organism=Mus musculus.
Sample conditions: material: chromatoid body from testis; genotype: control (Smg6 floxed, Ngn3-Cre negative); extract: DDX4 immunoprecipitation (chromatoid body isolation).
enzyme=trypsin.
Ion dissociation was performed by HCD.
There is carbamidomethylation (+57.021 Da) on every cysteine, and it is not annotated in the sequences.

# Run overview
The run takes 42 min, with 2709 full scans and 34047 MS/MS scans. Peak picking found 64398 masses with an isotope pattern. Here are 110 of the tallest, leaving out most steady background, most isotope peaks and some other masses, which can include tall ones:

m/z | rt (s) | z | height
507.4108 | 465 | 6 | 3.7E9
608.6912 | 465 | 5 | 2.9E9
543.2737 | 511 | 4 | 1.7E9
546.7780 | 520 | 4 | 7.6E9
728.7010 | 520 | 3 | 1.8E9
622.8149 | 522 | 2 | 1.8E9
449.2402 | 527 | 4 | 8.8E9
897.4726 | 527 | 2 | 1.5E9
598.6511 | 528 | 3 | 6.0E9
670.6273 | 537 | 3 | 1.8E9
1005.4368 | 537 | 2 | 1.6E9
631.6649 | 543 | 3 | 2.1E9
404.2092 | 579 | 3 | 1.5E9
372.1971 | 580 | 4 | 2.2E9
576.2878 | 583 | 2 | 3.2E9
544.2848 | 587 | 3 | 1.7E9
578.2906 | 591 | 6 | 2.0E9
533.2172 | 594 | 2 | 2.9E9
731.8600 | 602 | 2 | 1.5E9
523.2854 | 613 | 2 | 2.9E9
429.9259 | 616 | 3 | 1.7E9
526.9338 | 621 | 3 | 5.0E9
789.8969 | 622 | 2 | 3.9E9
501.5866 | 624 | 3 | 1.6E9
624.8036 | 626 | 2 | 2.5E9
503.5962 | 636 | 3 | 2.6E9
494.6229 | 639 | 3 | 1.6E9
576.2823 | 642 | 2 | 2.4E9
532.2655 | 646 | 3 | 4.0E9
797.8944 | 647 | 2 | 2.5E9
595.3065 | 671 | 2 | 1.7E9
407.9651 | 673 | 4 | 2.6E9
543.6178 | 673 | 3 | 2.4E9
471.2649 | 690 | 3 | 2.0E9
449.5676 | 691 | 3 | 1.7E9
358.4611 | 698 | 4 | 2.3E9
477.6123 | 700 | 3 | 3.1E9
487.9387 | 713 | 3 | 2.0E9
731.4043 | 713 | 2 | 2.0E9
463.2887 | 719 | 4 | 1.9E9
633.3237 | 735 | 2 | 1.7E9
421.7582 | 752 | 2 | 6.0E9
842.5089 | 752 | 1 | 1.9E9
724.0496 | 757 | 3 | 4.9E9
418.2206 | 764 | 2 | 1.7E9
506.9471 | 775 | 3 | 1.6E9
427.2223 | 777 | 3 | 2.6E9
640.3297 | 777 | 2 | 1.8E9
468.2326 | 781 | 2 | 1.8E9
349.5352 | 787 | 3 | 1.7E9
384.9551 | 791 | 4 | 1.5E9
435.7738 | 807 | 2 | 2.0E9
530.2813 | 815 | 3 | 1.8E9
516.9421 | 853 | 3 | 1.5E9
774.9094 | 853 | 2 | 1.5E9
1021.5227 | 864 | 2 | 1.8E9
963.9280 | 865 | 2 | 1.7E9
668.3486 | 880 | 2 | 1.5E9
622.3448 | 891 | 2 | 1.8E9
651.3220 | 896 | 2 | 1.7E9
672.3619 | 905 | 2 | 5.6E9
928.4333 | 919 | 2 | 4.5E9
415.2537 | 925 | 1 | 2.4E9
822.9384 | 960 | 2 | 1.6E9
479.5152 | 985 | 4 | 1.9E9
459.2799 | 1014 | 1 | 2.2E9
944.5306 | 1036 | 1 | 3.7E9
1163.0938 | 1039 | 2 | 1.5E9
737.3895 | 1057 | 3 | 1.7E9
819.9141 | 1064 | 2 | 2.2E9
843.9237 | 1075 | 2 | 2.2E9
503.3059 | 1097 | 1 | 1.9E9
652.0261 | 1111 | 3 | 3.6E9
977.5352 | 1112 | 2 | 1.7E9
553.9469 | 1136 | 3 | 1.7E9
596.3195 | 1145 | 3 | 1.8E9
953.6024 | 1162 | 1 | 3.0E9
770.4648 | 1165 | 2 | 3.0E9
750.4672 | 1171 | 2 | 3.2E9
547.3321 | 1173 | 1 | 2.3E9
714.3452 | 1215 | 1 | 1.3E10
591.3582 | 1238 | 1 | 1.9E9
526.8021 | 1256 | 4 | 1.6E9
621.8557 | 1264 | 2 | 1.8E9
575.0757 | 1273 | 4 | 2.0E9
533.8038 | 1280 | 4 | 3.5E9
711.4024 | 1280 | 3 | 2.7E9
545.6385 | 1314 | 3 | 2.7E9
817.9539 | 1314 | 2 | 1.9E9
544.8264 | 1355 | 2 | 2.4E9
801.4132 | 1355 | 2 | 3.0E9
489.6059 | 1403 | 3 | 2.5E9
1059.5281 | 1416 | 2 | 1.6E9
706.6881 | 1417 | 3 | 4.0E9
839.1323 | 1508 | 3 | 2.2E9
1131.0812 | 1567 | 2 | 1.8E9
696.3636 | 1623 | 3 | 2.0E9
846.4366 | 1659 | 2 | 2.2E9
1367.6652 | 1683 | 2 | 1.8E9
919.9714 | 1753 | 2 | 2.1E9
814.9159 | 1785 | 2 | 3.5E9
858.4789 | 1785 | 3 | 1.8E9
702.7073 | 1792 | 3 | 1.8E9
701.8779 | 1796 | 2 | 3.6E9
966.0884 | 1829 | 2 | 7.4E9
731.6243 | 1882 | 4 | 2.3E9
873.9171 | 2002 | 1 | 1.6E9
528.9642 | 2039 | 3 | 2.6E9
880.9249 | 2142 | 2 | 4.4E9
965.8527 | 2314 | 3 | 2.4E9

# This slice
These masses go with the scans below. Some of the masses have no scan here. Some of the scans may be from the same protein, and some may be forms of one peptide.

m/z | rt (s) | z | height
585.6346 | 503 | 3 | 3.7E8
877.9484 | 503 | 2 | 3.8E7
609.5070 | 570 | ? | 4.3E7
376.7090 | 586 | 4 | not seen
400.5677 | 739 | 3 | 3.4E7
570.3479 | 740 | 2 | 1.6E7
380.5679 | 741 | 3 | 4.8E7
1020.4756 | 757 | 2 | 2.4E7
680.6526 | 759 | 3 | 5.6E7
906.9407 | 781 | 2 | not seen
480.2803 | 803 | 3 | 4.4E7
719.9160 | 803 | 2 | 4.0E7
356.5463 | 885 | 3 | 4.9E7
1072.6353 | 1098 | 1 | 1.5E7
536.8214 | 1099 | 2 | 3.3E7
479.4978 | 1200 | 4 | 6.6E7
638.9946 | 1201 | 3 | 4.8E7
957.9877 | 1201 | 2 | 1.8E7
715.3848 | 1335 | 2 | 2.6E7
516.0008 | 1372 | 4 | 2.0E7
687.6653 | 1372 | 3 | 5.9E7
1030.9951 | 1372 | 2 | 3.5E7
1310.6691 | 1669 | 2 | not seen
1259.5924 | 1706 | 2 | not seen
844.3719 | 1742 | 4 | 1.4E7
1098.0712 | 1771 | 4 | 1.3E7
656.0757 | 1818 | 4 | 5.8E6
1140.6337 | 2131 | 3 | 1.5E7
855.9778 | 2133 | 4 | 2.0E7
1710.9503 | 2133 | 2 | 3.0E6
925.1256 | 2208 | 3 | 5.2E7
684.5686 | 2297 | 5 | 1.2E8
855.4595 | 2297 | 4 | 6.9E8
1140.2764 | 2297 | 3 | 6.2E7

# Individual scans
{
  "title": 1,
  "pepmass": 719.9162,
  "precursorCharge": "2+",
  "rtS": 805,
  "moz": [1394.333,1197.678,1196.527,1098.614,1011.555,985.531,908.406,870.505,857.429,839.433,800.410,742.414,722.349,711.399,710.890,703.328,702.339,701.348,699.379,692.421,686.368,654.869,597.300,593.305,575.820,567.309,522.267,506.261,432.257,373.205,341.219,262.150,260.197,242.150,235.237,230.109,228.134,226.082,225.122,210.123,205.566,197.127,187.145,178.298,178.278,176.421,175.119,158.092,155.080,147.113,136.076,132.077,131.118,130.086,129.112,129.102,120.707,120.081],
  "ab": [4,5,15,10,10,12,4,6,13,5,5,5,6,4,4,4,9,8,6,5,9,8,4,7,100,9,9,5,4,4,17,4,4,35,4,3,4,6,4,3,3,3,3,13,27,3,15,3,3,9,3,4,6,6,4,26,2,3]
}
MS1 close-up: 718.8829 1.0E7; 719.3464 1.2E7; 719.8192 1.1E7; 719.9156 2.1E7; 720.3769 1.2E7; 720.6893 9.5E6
Assignments: 147.11 = y1 | 260.20 = y2 | 686.37 = y6 | 800.41 = y7 | 857.43 = y8 | 985.53 = y9 | 1098.61 = y10 | 1197.68 = y11 | 242.15 = b2 | 341.22 = b3 | 129.10 = y1-H2O | 130.09 = y1-NH3 | 839.43 = y8-H2O | 654.87 = y12-NH3^2 | 225.12 = b2-NH3 | 711.40 = p-NH3^2
Proposed sequence: IQVIKGNPEAEIK
Estimated confidence: confident

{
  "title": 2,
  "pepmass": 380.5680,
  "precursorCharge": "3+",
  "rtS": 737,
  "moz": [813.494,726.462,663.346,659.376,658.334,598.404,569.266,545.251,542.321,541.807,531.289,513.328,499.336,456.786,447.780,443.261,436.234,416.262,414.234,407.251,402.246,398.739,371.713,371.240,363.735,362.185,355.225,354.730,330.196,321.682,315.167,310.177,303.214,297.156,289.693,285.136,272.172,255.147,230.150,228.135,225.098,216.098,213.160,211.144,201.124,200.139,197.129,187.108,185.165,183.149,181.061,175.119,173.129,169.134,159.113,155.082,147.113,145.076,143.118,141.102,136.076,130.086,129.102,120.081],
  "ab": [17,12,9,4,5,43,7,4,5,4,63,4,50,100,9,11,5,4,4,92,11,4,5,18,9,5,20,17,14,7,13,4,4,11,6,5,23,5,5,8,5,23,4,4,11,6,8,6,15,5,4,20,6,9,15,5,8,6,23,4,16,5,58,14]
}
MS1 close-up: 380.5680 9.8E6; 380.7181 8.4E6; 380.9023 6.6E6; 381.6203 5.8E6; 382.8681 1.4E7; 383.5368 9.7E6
Assignments: 175.12 = y1 | 272.17 = y2 | 371.24 = y3 | 499.34 = y4 | 598.40 = y5 | 726.46 = y6 | 363.74 = y6^2 | 813.49 = y7 | 407.25 = y7^2 | 456.79 = y8^2 | 513.33 = y9^2 | 228.14 = b3 | 414.23 = b5 | 255.15 = y2-NH3 | 355.23 = y6-NH3^2 | 398.74 = y7-NH3^2 | 447.78 = y8-H2O^2 | 200.14 = a3 | 159.11 = internal VS-CO | 169.13 = internal VP-CO | 185.17 = internal IV-CO | 187.11 = internal VS | 197.13 = internal VP | 213.16 = internal IV | 216.10 = internal SQ | 297.16 = internal VSQ-H2O | 315.17 = internal VSQ | 443.26 = internal SQVK
Proposed sequence: GGIVSQVKVPR
Estimated confidence: confident

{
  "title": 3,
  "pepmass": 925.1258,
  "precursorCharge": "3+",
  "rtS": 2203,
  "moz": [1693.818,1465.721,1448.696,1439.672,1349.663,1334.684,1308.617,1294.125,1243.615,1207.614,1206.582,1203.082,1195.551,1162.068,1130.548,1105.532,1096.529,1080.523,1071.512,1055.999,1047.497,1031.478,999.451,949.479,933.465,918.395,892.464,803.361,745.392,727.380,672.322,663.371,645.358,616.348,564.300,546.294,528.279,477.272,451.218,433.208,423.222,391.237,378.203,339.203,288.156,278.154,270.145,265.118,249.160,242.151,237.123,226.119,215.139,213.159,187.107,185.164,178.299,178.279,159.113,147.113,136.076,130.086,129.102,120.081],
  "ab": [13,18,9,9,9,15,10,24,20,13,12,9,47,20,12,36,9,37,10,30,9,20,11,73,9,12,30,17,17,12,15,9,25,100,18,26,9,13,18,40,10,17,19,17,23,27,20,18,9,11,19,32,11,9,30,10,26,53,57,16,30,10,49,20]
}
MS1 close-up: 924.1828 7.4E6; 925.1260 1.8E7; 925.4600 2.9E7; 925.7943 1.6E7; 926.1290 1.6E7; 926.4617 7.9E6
Assignments: 147.11 = y1 | 278.15 = y2 | 391.24 = y3 | 616.35 = y5 | 745.39 = y6 | 892.46 = y7 | 949.48 = y8 | 1080.52 = y9 | 1195.55 = y10 | 1308.62 = y11 | 1439.67 = y12 | 999.45 = y17^2 | 1056.00 = y18^2 | 1105.53 = y19^2 | 1162.07 = y20^2 | 1243.62 = y21^2 | 1294.13 = y22^2 | 187.11 = b2 | 288.16 = b3 | 451.22 = b4 | 564.30 = b5 | 663.37 = b6 | 1206.58 = b11 | 1334.68 = b12 | 1465.72 = b13 | 1693.82 = b15 | 129.10 = y1-H2O | 130.09 = y1-NH3 | 727.38 = y6-H2O | 1047.50 = y18-NH3^2 | 1096.53 = y19-H2O^2 | 270.15 = b3-H2O | 433.21 = b4-H2O | 546.29 = b5-H2O | 645.36 = b6-H2O | 1448.70 = b13-NH3 | 159.11 = a2 | 423.22 = a4 | 185.16 = internal LV-CO | 213.16 = internal LV | 226.12 = internal PQ | 237.12 = internal TY-CO | 242.15 = internal QI | 265.12 = internal TY | 339.20 = internal PQI | 378.20 = internal TYL | 477.27 = internal VTYL | 120.08 = Imm-F | 136.08 = Imm-Y
Proposed sequence: SVTYLVLDEADKMLDMGFEPQIMK
Estimated confidence: confident

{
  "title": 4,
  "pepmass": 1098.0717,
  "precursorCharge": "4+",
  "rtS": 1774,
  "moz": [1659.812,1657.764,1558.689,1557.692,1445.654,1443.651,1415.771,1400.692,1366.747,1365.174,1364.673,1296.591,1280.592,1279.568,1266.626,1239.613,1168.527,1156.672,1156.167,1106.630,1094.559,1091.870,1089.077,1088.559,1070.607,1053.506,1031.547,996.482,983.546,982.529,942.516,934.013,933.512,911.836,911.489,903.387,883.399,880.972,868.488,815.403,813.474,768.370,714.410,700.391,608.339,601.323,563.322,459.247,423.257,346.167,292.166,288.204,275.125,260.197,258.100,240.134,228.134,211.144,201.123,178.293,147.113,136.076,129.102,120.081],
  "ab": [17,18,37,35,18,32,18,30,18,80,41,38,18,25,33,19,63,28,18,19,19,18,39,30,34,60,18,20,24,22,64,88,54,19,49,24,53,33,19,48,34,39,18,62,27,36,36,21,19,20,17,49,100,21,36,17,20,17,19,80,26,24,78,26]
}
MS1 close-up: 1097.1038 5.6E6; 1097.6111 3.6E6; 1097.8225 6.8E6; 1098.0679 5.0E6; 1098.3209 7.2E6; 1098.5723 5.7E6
Assignments: 147.11 = y1 | 260.20 = y2 | 423.26 = y3 | 608.34 = y6 | 768.37 = y7 | 883.40 = y8 | 996.48 = y9 | 1053.51 = y10 | 1168.53 = y11 | 1296.59 = y12 | 1443.65 = y13 | 1557.69 = y14 | 275.13 = b2 | 346.17 = b3 | 459.25 = b4 | 601.32 = b6 | 700.39 = b7 | 813.47 = b8 | 942.52 = b9 | 1070.61 = b10 | 714.41 = b13^2 | 880.97 = b16^2 | 1106.63 = b20^2 | 1156.17 = b21^2 | 1415.77 = b25^2 | 129.10 = y1-H2O | 1279.57 = y12-NH3 | 211.14 = internal PL | 228.13 = internal VQ | 120.08 = Imm-F | 136.08 = Imm-Y | 1156.67 = b21^2 iso1 | 1558.69 = y14 iso1
Proposed sequence: HHAIAAVLEKPFIFADKPLIVQYEVNFQDGIDCGGAYIK picked at isotope +2
Estimated confidence: leaning
Next best: HHAIAAVLEKPFIFADKPLIVQYEVN[Deamidated]FQDGIDCGGAYIK picked at isotope +1 (doubtful); HHAIAAVLEKPFIFADKPLIVQ[Deamidated]YEVNFQDGIDCGGAYIK picked at isotope +1 (doubtful)
Deamidation and a 13C precursor both add about 1 Da.

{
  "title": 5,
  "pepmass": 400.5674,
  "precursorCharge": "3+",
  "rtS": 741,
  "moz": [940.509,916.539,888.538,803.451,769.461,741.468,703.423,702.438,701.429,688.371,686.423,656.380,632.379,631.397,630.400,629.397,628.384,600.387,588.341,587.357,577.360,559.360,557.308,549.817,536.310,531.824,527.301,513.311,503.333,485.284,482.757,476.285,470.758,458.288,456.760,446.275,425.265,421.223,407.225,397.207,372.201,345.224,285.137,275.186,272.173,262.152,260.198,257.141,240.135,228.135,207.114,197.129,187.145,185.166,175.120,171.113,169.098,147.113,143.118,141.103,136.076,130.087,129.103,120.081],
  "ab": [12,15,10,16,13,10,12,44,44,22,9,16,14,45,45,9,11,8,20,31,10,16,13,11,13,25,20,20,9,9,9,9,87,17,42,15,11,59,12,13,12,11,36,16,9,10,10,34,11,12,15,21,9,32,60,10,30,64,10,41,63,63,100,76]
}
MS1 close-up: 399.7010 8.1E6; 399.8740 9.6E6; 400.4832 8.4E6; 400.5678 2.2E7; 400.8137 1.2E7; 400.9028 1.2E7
Assignments: 147.11 = y1 | 260.20 = y2 | 458.29 = y8^2 | 531.82 = y9^2 | 285.14 = b2 | 421.22 = b7^2 | 940.51 = b8 | 470.76 = b8^2 | 527.30 = b9^2 | 129.10 = y1-H2O | 130.09 = y1-NH3 | 257.14 = a2 | 120.08 = Imm-F
Proposed sequence: HFSALREVIK
Estimated confidence: confident

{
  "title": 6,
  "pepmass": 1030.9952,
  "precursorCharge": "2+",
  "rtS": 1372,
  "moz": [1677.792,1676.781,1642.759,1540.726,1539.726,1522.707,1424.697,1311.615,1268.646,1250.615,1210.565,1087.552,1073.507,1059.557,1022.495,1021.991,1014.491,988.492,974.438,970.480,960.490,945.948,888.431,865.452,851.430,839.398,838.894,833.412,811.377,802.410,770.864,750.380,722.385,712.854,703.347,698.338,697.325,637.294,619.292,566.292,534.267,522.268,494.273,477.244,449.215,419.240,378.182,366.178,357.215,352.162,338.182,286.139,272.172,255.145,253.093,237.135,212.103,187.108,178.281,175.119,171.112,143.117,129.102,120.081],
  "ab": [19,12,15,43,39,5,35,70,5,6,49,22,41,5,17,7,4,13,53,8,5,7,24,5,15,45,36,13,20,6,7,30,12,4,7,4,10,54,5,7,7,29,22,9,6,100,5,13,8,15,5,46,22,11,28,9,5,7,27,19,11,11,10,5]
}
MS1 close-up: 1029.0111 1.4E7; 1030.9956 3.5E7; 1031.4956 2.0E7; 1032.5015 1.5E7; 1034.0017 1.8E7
Assignments: 175.12 = y1 | 272.17 = y2 | 419.24 = y3 | 534.27 = y4 | 697.33 = y5 | 811.38 = y6 | 974.44 = y7 | 1073.51 = y8 | 1210.57 = y9 | 1311.62 = y10 | 1424.70 = y11 | 712.85 = y11^2 | 1539.73 = y12 | 1676.78 = y13 | 838.89 = y13^2 | 888.43 = y14^2 | 945.95 = y15^2 | 171.11 = b2 | 286.14 = b3 | 522.27 = b5 | 637.29 = b6 | 750.38 = b7 | 851.43 = b8 | 988.49 = b9 | 1087.55 = b10 | 1250.62 = b11 | 1642.76 = b14 | 255.15 = y2-NH3 | 1522.71 = y12-NH3 | 833.41 = b8-H2O | 970.48 = b9-H2O | 143.12 = a2 | 494.27 = a5 | 722.39 = a7 | 960.49 = a9 | 1059.56 = a10 | 1021.99 = p-H2O^2 | 237.14 = internal VH | 253.09 = internal HD | 338.18 = internal THV | 352.16 = internal DVH | 366.18 = internal HDI | 120.08 = Imm-F | 839.40 = y13^2 iso1 | 1540.73 = y12 iso1 | 1677.79 = y13 iso1
Proposed sequence: GLDVHDITHVYNYDFPR
Estimated confidence: confident

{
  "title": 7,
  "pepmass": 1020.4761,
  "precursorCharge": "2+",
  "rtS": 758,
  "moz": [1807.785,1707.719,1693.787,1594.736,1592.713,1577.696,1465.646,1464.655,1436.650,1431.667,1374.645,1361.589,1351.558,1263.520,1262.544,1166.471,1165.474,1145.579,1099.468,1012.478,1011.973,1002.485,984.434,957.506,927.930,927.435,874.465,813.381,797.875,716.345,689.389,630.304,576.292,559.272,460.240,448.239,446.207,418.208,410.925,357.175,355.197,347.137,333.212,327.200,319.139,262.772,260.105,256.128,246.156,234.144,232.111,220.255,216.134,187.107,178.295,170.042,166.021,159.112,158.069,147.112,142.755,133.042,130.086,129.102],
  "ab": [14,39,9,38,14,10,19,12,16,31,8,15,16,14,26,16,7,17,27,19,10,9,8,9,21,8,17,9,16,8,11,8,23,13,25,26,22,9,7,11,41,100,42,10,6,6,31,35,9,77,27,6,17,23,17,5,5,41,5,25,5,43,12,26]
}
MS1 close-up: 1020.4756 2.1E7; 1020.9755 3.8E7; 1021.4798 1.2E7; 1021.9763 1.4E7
Assignments: 147.11 = y1 | 234.14 = y2 | 333.21 = y3 | 448.24 = y4 | 576.29 = y5 | 689.39 = y6 | 874.47 = y8 | 1145.58 = y10 | 1374.65 = y13 | 1431.67 = y14 | 716.35 = y14^2 | 1594.74 = y15 | 797.88 = y15^2 | 1693.79 = y16 | 927.44 = y17^2 | 187.11 = b2 | 347.14 = b3 | 446.21 = b4 | 1166.47 = b11 | 1351.56 = b13 | 1464.66 = b14 | 1592.71 = b15 | 1707.72 = b16 | 129.10 = y1-H2O | 130.09 = y1-NH3 | 216.13 = y2-H2O | 559.27 = y5-NH3 | 1577.70 = y15-NH3 | 159.11 = a2 | 319.14 = a3 | 418.21 = a4 | 1436.65 = a14 | 1011.97 = p-NH3^2 | 232.11 = internal VC-CO | 260.11 = internal VC | 357.18 = internal IQD | 133.04 = Imm-C(cam) | 1012.48 = p-NH3^2 iso1
Proposed sequence: SVCVYGGGDRDGQIQDVSK
Estimated confidence: confident

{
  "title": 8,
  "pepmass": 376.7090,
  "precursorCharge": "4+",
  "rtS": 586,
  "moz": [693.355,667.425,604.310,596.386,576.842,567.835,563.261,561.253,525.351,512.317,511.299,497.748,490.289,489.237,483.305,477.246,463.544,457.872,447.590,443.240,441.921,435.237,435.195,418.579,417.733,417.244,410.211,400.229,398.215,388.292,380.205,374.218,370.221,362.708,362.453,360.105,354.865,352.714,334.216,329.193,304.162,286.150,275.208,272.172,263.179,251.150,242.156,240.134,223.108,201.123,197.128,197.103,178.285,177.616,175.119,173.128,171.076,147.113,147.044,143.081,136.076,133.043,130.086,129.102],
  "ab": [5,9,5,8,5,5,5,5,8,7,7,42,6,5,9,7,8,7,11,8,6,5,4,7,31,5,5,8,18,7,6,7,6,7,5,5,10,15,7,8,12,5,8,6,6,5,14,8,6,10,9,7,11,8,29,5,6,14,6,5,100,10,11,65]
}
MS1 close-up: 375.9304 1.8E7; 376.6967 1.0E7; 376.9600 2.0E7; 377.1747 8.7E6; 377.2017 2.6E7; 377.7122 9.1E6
Assignments: 147.11 = y1 | 275.21 = y2 | 388.29 = y3 | 525.35 = y4 | 263.18 = y4^2 | 596.39 = y5 | 667.43 = y6 | 334.22 = y6^2 | 512.32 = y9^2 | 576.84 = y10^2 | 418.58 = y11^3 | 447.59 = y12^3 | 129.10 = y1-H2O | 130.09 = y1-NH3 | 567.84 = y10-H2O^2 | 223.11 = a2 | 136.08 = Imm-Y
Proposed sequence: YSTEKDIAAHIKK
Estimated confidence: confident

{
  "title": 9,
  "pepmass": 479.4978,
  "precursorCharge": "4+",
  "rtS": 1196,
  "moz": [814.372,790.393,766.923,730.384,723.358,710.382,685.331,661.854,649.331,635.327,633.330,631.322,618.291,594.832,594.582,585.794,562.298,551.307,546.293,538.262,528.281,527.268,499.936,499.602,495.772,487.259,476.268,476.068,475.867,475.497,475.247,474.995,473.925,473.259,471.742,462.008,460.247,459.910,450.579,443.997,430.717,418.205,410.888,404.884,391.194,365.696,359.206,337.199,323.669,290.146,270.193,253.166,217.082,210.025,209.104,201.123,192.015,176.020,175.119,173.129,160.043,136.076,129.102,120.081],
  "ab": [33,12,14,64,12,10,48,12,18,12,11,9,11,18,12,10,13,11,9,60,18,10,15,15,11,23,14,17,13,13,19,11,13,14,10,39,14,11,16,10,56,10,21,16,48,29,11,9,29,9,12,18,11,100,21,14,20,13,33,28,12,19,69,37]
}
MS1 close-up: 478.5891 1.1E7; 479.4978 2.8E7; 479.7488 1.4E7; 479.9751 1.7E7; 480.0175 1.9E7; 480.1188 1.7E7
Assignments: 175.12 = y1 | 290.15 = y2 | 391.19 = y3 | 538.26 = y4 | 685.33 = y5 | 814.37 = y6 | 471.74 = y7^2 | 528.28 = y8^2 | 585.79 = y9^2 | 635.33 = y10^2 | 209.10 = b2 | 337.20 = b3 | 323.67 = b6^2 | 430.72 = b8^2 | 487.26 = b9^2 | 551.31 = b10^2 | 410.89 = b11^3 | 459.91 = b12^3 | 475.00 = p-H2O^4 | 120.08 = Imm-F | 460.25 = b12^3 iso1 | 475.25 = p-H2O^4 iso1 | 475.50 = p-H2O^4 iso2
Proposed sequence: HAKPPDVDLKEFFTDR
Estimated confidence: confident

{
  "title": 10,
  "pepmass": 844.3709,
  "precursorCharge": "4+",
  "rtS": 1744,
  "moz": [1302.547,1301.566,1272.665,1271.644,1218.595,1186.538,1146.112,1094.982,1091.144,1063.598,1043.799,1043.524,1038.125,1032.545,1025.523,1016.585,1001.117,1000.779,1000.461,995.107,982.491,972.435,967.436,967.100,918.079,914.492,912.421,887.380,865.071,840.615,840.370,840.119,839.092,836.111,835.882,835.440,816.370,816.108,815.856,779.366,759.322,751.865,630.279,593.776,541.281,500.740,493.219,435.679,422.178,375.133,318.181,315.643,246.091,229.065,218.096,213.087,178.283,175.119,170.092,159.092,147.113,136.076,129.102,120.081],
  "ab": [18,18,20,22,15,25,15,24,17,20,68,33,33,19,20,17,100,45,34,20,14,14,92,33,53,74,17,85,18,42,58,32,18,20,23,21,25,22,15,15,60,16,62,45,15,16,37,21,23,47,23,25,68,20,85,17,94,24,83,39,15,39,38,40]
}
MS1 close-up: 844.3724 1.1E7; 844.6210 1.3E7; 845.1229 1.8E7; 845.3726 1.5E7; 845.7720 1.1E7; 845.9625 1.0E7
Assignments: 175.12 = y1 | 422.18 = y3 | 493.22 = y4 | 630.28 = y5 | 315.64 = y5^2 | 759.32 = y6 | 887.38 = y7 | 1000.46 = y8 | 500.74 = y8^2 | 1186.54 = y9 | 593.78 = y9^2 | 1301.57 = y10 | 918.08 = y22^3 | 967.10 = y23^3 | 1000.78 = y24^3 | 1043.80 = y25^3 | 815.86 = y26^4 | 246.09 = b2 | 375.13 = b3 | 435.68 = y7-NH3^2 | 229.07 = b2-NH3 | 218.10 = a2 | 840.12 = p-NH3^4 | 120.08 = Imm-F | 159.09 = Imm-W | 816.11 = y26^4 iso1 | 840.37 = p-NH3^4 iso1 | 840.62 = p-NH3^4 iso2 | 967.44 = y23^3 iso1 | 1001.12 = y24^3 iso1
Proposed sequence: NMETFCEESRKNFEASLDWLQEHACSR
Estimated confidence: confident

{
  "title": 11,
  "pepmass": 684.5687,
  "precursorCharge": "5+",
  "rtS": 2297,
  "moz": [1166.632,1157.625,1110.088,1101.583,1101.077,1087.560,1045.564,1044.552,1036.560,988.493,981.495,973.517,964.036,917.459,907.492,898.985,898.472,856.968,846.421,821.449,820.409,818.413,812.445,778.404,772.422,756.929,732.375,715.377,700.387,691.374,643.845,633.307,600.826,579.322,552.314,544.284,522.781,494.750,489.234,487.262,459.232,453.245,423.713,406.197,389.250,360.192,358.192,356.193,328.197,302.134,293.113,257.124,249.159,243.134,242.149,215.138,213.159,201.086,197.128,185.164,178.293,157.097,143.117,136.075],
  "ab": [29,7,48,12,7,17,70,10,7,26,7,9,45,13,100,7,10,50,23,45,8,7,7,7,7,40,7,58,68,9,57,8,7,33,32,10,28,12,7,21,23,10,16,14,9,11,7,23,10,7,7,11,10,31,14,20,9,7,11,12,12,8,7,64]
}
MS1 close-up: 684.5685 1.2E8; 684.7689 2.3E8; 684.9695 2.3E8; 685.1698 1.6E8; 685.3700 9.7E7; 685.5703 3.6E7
Assignments: 389.25 = y3 | 973.52 = y9 | 487.26 = y9^2 | 1044.55 = y10 | 522.78 = y10^2 | 579.32 = y11^2 | 643.85 = y12^2 | 700.39 = y13^2 | 756.93 = y14^2 | 821.45 = y15^2 | 856.97 = y16^2 | 907.49 = y17^2 | 964.04 = y18^2 | 1045.56 = y19^2 | 1110.09 = y20^2 | 1166.63 = y21^2 | 157.10 = b2 | 356.19 = b5 | 453.25 = b6 | 552.31 = b7 | 715.38 = b8 | 846.42 = b9 | 917.46 = b10 | 988.49 = b11 | 1087.56 = b12 | 691.37 = y13-H2O^2 | 812.45 = y15-H2O^2 | 898.99 = y17-NH3^2 | 1036.56 = y19-H2O^2 | 1101.08 = y20-H2O^2 | 1101.58 = y20-NH3^2 | 328.20 = a5 | 185.16 = internal VL-CO | 197.13 = internal PV | 201.09 = internal AE | 213.16 = internal VL | 215.14 = internal LT | 242.15 = internal AAV | 243.13 = internal LE | 257.12 = internal NAA | 293.11 = internal EY | 302.13 = internal TAE | 360.19 = internal PVY | 406.20 = internal LEY | 633.31 = internal PVYMAA | 136.08 = Imm-Y
Proposed sequence: VGAGAPVYMAAVLEYLTAEILELAGNAARDNKK
Estimated confidence: confident

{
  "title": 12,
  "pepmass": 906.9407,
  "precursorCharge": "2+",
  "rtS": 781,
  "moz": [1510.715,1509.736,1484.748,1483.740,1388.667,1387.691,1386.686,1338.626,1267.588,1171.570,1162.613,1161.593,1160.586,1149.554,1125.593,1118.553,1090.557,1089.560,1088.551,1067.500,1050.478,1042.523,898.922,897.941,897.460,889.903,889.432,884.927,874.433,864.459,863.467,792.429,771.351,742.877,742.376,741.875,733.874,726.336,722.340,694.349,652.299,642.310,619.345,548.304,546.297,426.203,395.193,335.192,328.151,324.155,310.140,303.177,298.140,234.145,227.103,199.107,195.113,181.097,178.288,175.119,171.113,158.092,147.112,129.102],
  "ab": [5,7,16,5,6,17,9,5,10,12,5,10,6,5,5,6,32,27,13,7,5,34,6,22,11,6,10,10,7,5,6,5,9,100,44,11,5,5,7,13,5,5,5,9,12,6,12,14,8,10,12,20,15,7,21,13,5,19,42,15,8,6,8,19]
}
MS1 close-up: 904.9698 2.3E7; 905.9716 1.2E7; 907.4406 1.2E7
Assignments: 175.12 = y1 | 303.18 = y3 | 546.30 = y6 | 874.43 = y10 | 1042.52 = y12 | 1171.57 = y13 | 642.31 = b7 | 771.35 = b8 | 1067.50 = b12 | 1267.59 = b14 | 1338.63 = b15 | 1510.72 = b17 | 1050.48 = b12-NH3 | 158.09 = a3 | 897.94 = p-H2O^2 | 298.14 = internal EPA
Proposed sequence: GAGGGWREPAGAAEATAAGR
Estimated confidence: fairly confident

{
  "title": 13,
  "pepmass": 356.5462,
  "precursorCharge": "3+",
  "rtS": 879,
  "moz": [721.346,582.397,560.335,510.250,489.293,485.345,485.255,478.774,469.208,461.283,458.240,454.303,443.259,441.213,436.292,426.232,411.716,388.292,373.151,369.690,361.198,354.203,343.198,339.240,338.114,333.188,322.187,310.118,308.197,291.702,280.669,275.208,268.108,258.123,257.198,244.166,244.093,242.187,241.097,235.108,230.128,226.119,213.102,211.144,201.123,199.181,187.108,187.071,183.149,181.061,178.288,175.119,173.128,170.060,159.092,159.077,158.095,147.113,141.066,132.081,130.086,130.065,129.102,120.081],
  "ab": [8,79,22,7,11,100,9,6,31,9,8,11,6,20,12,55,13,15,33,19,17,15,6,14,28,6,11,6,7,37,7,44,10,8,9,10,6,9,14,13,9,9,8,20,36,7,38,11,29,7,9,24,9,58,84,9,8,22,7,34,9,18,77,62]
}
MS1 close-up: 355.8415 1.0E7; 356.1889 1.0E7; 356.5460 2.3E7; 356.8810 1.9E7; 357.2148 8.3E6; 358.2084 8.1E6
Assignments: 147.11 = y1 | 275.21 = y2 | 388.29 = y3 | 485.35 = y4 | 582.40 = y5 | 291.70 = y5^2 | 258.12 = b2 | 373.15 = b3 | 129.10 = y1-H2O | 130.09 = y1-NH3 | 257.20 = y2-H2O | 230.13 = a2 | 308.20 = internal LPP | 339.24 = internal PIK | 436.29 = internal PPIK | 159.09 = Imm-W
Proposed sequence: WADLPPIKK
Estimated confidence: confident

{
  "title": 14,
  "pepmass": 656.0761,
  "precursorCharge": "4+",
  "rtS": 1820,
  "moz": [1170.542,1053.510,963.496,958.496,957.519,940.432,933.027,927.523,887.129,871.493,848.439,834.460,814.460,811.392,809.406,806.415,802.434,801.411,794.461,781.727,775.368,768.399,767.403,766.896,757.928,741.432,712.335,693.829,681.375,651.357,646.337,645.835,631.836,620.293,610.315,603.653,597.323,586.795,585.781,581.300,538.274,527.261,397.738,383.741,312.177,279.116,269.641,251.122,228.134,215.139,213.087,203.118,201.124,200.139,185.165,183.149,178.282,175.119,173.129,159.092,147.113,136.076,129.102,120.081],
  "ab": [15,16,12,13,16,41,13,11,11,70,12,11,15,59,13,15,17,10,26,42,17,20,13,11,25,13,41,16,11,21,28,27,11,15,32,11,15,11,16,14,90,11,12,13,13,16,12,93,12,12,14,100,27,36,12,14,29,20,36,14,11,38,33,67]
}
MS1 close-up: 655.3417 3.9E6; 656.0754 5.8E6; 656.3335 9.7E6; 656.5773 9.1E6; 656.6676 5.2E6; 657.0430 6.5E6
Assignments: 175.12 = y1 | 312.18 = y2 | 538.27 = y4 | 269.64 = y4^2 | 651.36 = y5 | 811.39 = y6 | 940.43 = y7 | 1053.51 = y8 | 527.26 = y8^2 | 620.29 = y10^2 | 693.83 = y11^2 | 781.73 = y18^3 | 279.12 = b2 | 251.12 = a2 | 120.08 = Imm-F | 136.08 = Imm-Y | 159.09 = Imm-W
Proposed sequence: FMPIRQWLYFDALECLPEHR
Estimated confidence: confident

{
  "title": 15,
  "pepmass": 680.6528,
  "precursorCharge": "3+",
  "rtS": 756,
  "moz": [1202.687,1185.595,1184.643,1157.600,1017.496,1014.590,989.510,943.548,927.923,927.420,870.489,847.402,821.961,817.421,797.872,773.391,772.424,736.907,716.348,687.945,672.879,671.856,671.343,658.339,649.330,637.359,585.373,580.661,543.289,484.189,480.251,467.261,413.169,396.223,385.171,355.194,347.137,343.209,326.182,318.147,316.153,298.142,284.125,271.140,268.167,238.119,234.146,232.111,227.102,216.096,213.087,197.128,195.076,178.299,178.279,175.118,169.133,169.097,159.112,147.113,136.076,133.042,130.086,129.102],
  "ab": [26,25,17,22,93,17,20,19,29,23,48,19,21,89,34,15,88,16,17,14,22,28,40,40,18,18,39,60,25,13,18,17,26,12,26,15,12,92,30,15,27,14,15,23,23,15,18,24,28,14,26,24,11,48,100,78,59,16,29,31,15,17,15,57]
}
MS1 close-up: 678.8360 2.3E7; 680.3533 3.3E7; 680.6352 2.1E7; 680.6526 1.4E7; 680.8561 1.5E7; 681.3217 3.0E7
Same neutral mass as scan 7, at another charge and at about the same time. Recurring here: scan 7's b3, y1, y2, y14^2, y15^2 and y17^2.
Assignments: 147.11 = y1 | 234.15 = y2 | 716.35 = y14^2 | 797.87 = y15^2 | 847.40 = y16^2 | 927.42 = y17^2 | 347.14 = b3 | 129.10 = y1-H2O | 130.09 = y1-NH3 | 169.10 = b2-H2O | 159.11 = a2 | 133.04 = Imm-C(cam) | 136.08 = Imm-Y | 927.92 = y17^2 iso1
Proposed sequence: SVCVYGGGDRDGQIQDVSK
Estimated confidence: fairly confident

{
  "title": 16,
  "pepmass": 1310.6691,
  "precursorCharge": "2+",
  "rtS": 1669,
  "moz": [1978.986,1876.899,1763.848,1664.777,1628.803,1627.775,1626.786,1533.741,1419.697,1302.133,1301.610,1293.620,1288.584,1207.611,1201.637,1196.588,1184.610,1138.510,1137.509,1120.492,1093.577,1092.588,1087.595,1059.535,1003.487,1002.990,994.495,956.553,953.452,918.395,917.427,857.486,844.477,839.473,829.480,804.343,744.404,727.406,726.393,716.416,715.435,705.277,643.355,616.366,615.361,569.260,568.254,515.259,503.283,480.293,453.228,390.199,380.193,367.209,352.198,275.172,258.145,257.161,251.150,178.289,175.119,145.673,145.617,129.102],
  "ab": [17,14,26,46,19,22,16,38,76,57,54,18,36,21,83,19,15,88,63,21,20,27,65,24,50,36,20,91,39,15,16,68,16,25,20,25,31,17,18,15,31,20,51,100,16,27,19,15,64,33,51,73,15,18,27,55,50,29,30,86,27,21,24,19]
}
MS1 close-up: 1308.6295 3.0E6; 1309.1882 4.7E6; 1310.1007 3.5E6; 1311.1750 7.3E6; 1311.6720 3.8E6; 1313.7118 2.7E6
Assignments: 275.17 = y2 | 390.20 = y3 | 503.28 = y4 | 616.37 = y5 | 715.44 = y6 | 844.48 = y7 | 1092.59 = y9 | 1207.61 = y10 | 1419.70 = y12 | 1533.74 = y13 | 1664.78 = y14 | 1763.85 = y15 | 367.21 = b3 | 480.29 = b4 | 643.36 = b5 | 744.40 = b6 | 857.49 = b7 | 956.55 = b8 | 1087.60 = b9 | 1201.64 = b10 | 953.45 = b16^2 | 1002.99 = b17^2 | 1059.54 = b18^2 | 129.10 = y1-H2O | 257.16 = y2-H2O | 258.15 = y2-NH3 | 726.39 = b6-H2O | 839.47 = b7-H2O | 1184.61 = b10-NH3 | 615.36 = a5 | 251.15 = internal HL | 352.20 = internal THL | 515.26 = internal THLY | 1003.49 = b17^2 iso1
Proposed sequence: KTHLYTLVMNPDDTFEVLIDQK
Estimated confidence: confident

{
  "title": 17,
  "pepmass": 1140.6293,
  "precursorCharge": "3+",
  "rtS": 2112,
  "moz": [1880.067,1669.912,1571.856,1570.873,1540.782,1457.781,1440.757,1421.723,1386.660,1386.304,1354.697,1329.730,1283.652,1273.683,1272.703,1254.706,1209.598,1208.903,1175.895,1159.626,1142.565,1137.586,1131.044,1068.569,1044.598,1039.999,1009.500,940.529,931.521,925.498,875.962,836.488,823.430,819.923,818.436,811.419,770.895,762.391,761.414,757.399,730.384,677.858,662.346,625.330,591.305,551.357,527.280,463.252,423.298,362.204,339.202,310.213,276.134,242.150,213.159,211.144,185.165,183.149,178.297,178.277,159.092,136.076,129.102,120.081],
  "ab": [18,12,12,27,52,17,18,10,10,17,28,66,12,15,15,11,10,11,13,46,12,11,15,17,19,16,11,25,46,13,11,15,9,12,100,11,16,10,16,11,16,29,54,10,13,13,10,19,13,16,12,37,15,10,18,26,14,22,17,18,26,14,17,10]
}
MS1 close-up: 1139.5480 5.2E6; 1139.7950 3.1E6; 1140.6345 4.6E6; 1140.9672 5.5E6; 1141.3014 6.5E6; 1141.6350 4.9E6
Assignments: 362.20 = y4 | 463.25 = y5 | 591.31 = y6 | 662.35 = y7 | 761.41 = y8 | 818.44 = y9 | 931.52 = y10 | 1044.60 = y11 | 1159.63 = y12 | 1272.70 = y13 | 1329.73 = y14 | 1457.78 = y15 | 1570.87 = y16 | 1669.91 = y17 | 1880.07 = y19 | 276.13 = b3 | 730.38 = b7 | 940.53 = b9 | 1068.57 = b10 | 1283.65 = b12 | 1354.70 = b13 | 677.86 = b13^2 | 1540.78 = b14 | 770.90 = b14^2 | 875.96 = b16^2 | 925.50 = b17^2 | 129.10 = y1-H2O | 1254.71 = y13-H2O | 1440.76 = y15-NH3 | 1137.59 = b11-H2O | 762.39 = b14-NH3^2 | 183.15 = internal PI-CO | 185.17 = internal IV-CO | 211.14 = internal PI | 213.16 = internal IV | 242.15 = internal IQ | 310.21 = internal PIV | 339.20 = internal PIQ | 423.30 = internal PIVL | 551.36 = internal PIVLQ | 625.33 = internal PIQSQA | 120.08 = Imm-F | 159.09 = Imm-W
Proposed sequence: AGFQKPTPIQSQAWPIVLQGIDLIGVAQTGTGK
Estimated confidence: confident

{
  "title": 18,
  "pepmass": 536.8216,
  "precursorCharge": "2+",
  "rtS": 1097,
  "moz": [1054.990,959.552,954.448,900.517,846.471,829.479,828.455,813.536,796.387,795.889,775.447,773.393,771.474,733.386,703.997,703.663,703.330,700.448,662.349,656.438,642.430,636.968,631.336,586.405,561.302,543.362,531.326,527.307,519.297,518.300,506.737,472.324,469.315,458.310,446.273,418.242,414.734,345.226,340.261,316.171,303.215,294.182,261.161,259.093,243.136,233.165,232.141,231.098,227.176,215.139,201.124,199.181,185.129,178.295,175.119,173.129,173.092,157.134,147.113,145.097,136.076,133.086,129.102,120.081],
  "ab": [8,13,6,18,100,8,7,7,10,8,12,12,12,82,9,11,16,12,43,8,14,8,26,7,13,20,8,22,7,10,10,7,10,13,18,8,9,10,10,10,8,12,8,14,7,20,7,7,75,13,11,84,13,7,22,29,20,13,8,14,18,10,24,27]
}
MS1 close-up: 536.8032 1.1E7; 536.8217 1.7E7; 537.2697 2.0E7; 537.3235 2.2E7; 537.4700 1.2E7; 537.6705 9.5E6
Assignments: 175.12 = y1 | 446.27 = y4 | 561.30 = y5 | 662.35 = y6 | 733.39 = y7 | 846.47 = y8 | 959.55 = y9 | 227.18 = b2 | 340.26 = b3 | 828.46 = y8-H2O | 414.73 = y8-H2O^2 | 199.18 = a2 | 157.13 = internal IA-CO | 185.13 = internal IA
Proposed sequence: ILIATDLASR
Estimated confidence: confident
Probably mixed in: TAEEVAALIR, charge 2, m/z 536.80; its peaks: 173.09 = b2 | 472.32 = y4 | 543.36 = y5 | 642.43 = y6 | 771.47 = y7 | 900.52 = y8

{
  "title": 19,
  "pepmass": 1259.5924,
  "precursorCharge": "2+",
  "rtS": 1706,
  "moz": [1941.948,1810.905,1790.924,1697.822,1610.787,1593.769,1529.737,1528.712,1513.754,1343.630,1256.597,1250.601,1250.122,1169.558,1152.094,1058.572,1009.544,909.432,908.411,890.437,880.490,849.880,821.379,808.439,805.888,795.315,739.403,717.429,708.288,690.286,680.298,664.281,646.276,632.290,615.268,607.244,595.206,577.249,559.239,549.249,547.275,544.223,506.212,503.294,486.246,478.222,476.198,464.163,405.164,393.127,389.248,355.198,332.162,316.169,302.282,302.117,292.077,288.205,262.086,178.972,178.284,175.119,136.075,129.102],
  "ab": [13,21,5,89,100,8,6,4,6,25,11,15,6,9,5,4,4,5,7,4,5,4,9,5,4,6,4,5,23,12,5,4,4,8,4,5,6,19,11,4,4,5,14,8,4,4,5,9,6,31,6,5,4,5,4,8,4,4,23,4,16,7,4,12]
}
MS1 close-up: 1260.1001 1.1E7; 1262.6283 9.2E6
Assignments: 175.12 = y1 | 288.21 = y2 | 389.25 = y3 | 503.29 = y4 | 717.43 = y6 | 880.49 = y7 | 1169.56 = y9 | 1256.60 = y10 | 1343.63 = y11 | 1610.79 = y14 | 1697.82 = y15 | 1810.91 = y16 | 1941.95 = y17 | 262.09 = b2 | 393.13 = b3 | 506.21 = b4 | 577.25 = b5 | 708.29 = b6 | 821.38 = b7 | 908.41 = b8 | 1593.77 = y14-NH3 | 559.24 = b5-H2O | 690.29 = b6-H2O | 680.30 = a6 | 1250.60 = p-H2O^2 | 292.08 = internal CM | 316.17 = internal MIA | 332.16 = internal MIS | 355.20 = internal ISPG | 405.16 = internal CMI | 476.20 = internal CMIA | 136.08 = Imm-Y
Proposed sequence: TCMIAMISPGISSCEYTLNTLR
Estimated confidence: confident

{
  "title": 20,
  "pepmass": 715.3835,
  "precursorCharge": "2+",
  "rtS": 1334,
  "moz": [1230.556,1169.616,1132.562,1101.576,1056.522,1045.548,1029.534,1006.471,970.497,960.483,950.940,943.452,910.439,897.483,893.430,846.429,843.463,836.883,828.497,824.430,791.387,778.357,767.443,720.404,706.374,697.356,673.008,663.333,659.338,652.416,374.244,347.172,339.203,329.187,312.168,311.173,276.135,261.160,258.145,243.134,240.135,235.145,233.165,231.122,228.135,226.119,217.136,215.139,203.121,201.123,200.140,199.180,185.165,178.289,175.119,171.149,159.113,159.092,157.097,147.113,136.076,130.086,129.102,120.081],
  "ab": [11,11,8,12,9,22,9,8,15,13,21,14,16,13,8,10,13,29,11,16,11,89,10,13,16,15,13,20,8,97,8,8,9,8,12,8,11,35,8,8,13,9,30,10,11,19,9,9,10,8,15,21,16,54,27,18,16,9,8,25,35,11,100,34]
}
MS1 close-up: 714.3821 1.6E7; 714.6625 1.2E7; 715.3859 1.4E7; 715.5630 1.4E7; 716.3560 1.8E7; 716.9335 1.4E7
Assignments: 175.12 = y1 | 652.42 = y6 | 767.44 = y7 | 1029.53 = y9 | 663.33 = b5 | 778.36 = b6 | 1101.58 = b9 | 312.17 = y3-NH3 | 217.14 = a2 | 706.37 = p-H2O^2 | 120.08 = Imm-F
Proposed sequence: LMRFDDPLLGPR
Estimated confidence: fairly confident

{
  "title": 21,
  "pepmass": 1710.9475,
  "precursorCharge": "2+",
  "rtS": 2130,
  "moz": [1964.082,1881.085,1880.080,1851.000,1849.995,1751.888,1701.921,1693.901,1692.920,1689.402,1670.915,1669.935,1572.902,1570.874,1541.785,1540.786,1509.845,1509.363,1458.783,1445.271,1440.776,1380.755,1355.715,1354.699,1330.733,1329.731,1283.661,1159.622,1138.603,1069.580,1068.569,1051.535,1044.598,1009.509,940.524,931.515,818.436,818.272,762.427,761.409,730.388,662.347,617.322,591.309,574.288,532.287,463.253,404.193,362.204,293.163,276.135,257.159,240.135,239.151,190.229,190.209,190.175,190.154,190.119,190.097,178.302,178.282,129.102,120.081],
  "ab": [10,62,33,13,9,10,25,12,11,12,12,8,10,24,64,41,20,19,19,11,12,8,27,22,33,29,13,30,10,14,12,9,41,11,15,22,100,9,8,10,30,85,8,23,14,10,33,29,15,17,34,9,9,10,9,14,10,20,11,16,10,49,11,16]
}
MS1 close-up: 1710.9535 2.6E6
Assignments: 362.20 = y4 | 463.25 = y5 | 591.31 = y6 | 662.35 = y7 | 761.41 = y8 | 818.44 = y9 | 931.52 = y10 | 1044.60 = y11 | 1159.62 = y12 | 1329.73 = y14 | 1570.87 = y16 | 1669.94 = y17 | 1880.08 = y19 | 276.14 = b3 | 404.19 = b4 | 532.29 = b5 | 730.39 = b7 | 940.52 = b9 | 1068.57 = b10 | 1283.66 = b12 | 1354.70 = b13 | 1540.79 = b14 | 1850.00 = b17 | 129.10 = y1-H2O | 574.29 = y6-NH3 | 1440.78 = y15-NH3 | 1138.60 = b11-NH3 | 1701.92 = p-NH3^2 | 257.16 = internal QK | 120.08 = Imm-F | 1069.58 = b10 iso1 | 1330.73 = y14 iso1 | 1541.79 = b14 iso1 | 1851.00 = b17 iso1 | 1881.09 = y19 iso1
Proposed sequence: AGFQKPTPIQSQAWPIVLQGIDLIGVAQTGTGK picked at isotope +1
Estimated confidence: fairly confident

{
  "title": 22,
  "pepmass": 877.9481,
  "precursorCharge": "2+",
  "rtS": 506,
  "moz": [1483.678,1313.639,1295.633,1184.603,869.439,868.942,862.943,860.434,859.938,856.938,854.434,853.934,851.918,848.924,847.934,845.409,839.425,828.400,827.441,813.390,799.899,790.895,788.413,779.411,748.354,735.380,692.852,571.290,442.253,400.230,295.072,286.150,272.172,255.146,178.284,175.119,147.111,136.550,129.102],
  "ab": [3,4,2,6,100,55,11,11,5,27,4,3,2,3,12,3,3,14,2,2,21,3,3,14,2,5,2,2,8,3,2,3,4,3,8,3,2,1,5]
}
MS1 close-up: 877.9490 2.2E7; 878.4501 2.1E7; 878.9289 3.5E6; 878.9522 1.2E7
Assignments: 175.12 = y1 | 272.17 = y2 | 1184.60 = y13 | 735.38 = y15^2 | 286.15 = b2 | 442.25 = b3 | 571.29 = b4 | 790.90 = b16^2 | 255.15 = y2-NH3 | 868.94 = p-H2O^2 | 869.44 = p-NH3^2
Proposed sequence: [Acetyl]-SRREPAANASSSGVAPR
Estimated confidence: fairly confident

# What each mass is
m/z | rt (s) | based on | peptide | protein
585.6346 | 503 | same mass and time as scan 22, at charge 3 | [Acetyl]-SRREPAANASSSGVAPR | Ddx43
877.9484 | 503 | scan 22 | [Acetyl]-SRREPAANASSSGVAPR | Ddx43
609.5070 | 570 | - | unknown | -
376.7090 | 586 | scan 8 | YSTEKDIAAHIKK | a variant or close relative of Dynll1
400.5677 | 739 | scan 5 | HFSALREVIK | Kif2c
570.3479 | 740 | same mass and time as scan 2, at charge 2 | GGIVSQVKVPR | Uba1y
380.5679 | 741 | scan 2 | GGIVSQVKVPR | Uba1y
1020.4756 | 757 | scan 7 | SVCVYGGGDRDGQIQDVSK | Ddx43
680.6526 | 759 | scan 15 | SVCVYGGGDRDGQIQDVSK | Ddx43
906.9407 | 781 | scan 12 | GAGGGWREPAGAAEATAAGR | Ddx43
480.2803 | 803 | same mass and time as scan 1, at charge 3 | IQVIKGNPEAEIK | Ddx43
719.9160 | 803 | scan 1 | IQVIKGNPEAEIK | Ddx43
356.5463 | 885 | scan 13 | WADLPPIKK | Ddx43
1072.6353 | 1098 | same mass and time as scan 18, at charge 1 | ILIATDLASR | Ddx43
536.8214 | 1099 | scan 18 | ILIATDLASR | Ddx43
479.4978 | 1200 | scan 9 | HAKPPDVDLKEFFTDR | Clgn
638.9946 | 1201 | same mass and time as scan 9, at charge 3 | HAKPPDVDLKEFFTDR | Clgn
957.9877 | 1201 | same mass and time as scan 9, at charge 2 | HAKPPDVDLKEFFTDR | Clgn
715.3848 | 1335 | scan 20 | LMRFDDPLLGPR | Lars1
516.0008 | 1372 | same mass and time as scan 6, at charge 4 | GLDVHDITHVYNYDFPR | Ddx43
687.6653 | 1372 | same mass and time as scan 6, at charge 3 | GLDVHDITHVYNYDFPR | Ddx43
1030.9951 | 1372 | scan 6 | GLDVHDITHVYNYDFPR | Ddx43
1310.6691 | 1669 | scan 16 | KTHLYTLVMNPDDTFEVLIDQK | Clgn
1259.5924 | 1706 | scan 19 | TCMIAMISPGISSCEYTLNTLR | Kif2c
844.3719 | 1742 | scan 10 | NMETFCEESRKNFEASLDWLQEHACSR | Lars1
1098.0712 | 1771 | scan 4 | HHAIAAVLEKPFIFADKPLIVQYEVNFQDGIDCGGAYIK picked at isotope +2 (uncertain) | Clgn
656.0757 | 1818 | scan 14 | FMPIRQWLYFDALECLPEHR | Uba1y
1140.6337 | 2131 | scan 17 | AGFQKPTPIQSQAWPIVLQGIDLIGVAQTGTGK | Ddx43
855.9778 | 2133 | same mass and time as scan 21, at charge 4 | AGFQKPTPIQSQAWPIVLQGIDLIGVAQTGTGK picked at isotope +1 | Ddx43
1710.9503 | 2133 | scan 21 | AGFQKPTPIQSQAWPIVLQGIDLIGVAQTGTGK picked at isotope +1 | Ddx43
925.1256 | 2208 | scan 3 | SVTYLVLDEADKMLDMGFEPQIMK | Ddx43
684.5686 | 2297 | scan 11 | VGAGAPVYMAAVLEYLTAEILELAGNAARDNKK | Hist2h2aa1 (or a close relative)
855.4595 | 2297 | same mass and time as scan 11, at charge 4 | VGAGAPVYMAAVLEYLTAEILELAGNAARDNKK | Hist2h2aa1 (or a close relative)
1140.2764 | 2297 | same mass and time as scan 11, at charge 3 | VGAGAPVYMAAVLEYLTAEILELAGNAARDNKK | Hist2h2aa1 (or a close relative)

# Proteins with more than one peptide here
- Scans 1, 3, 6, 7, 12, 13, 15, 17, 18, 21 and 22: 9 peptides of RNA helicase (Ddx43, D3Z6P9). These scans cover residues 2-18, 45-64, 100-112, 186-194, 258-290, 344-362, 387-410 and 538-564 of its 646 residues.
- Scans 2 and 14: 2 peptides of Ubiquitin-like modifier-activating enzyme 1 Y (Uba1y, P31254). These scans cover residues 288-298 and 416-435 of its 1058 residues.
- Scans 4, 9 and 16: 3 peptides of Calmegin (Clgn, P52194). These scans cover residues 119-157 and 209-246 of its 611 residues.
- Scans 5 and 19: 2 peptides of Kinesin-like protein KIF2C (Kif2c, Q922S8). These scans cover residues 555-576 and 689-698 of its 721 residues.
- Scans 10 and 20: 2 peptides of Leucine--tRNA ligase, cytoplasmic (Lars1, Q8BMJ2). These scans cover residues 551-577 and 1117-1128 of its 1178 residues.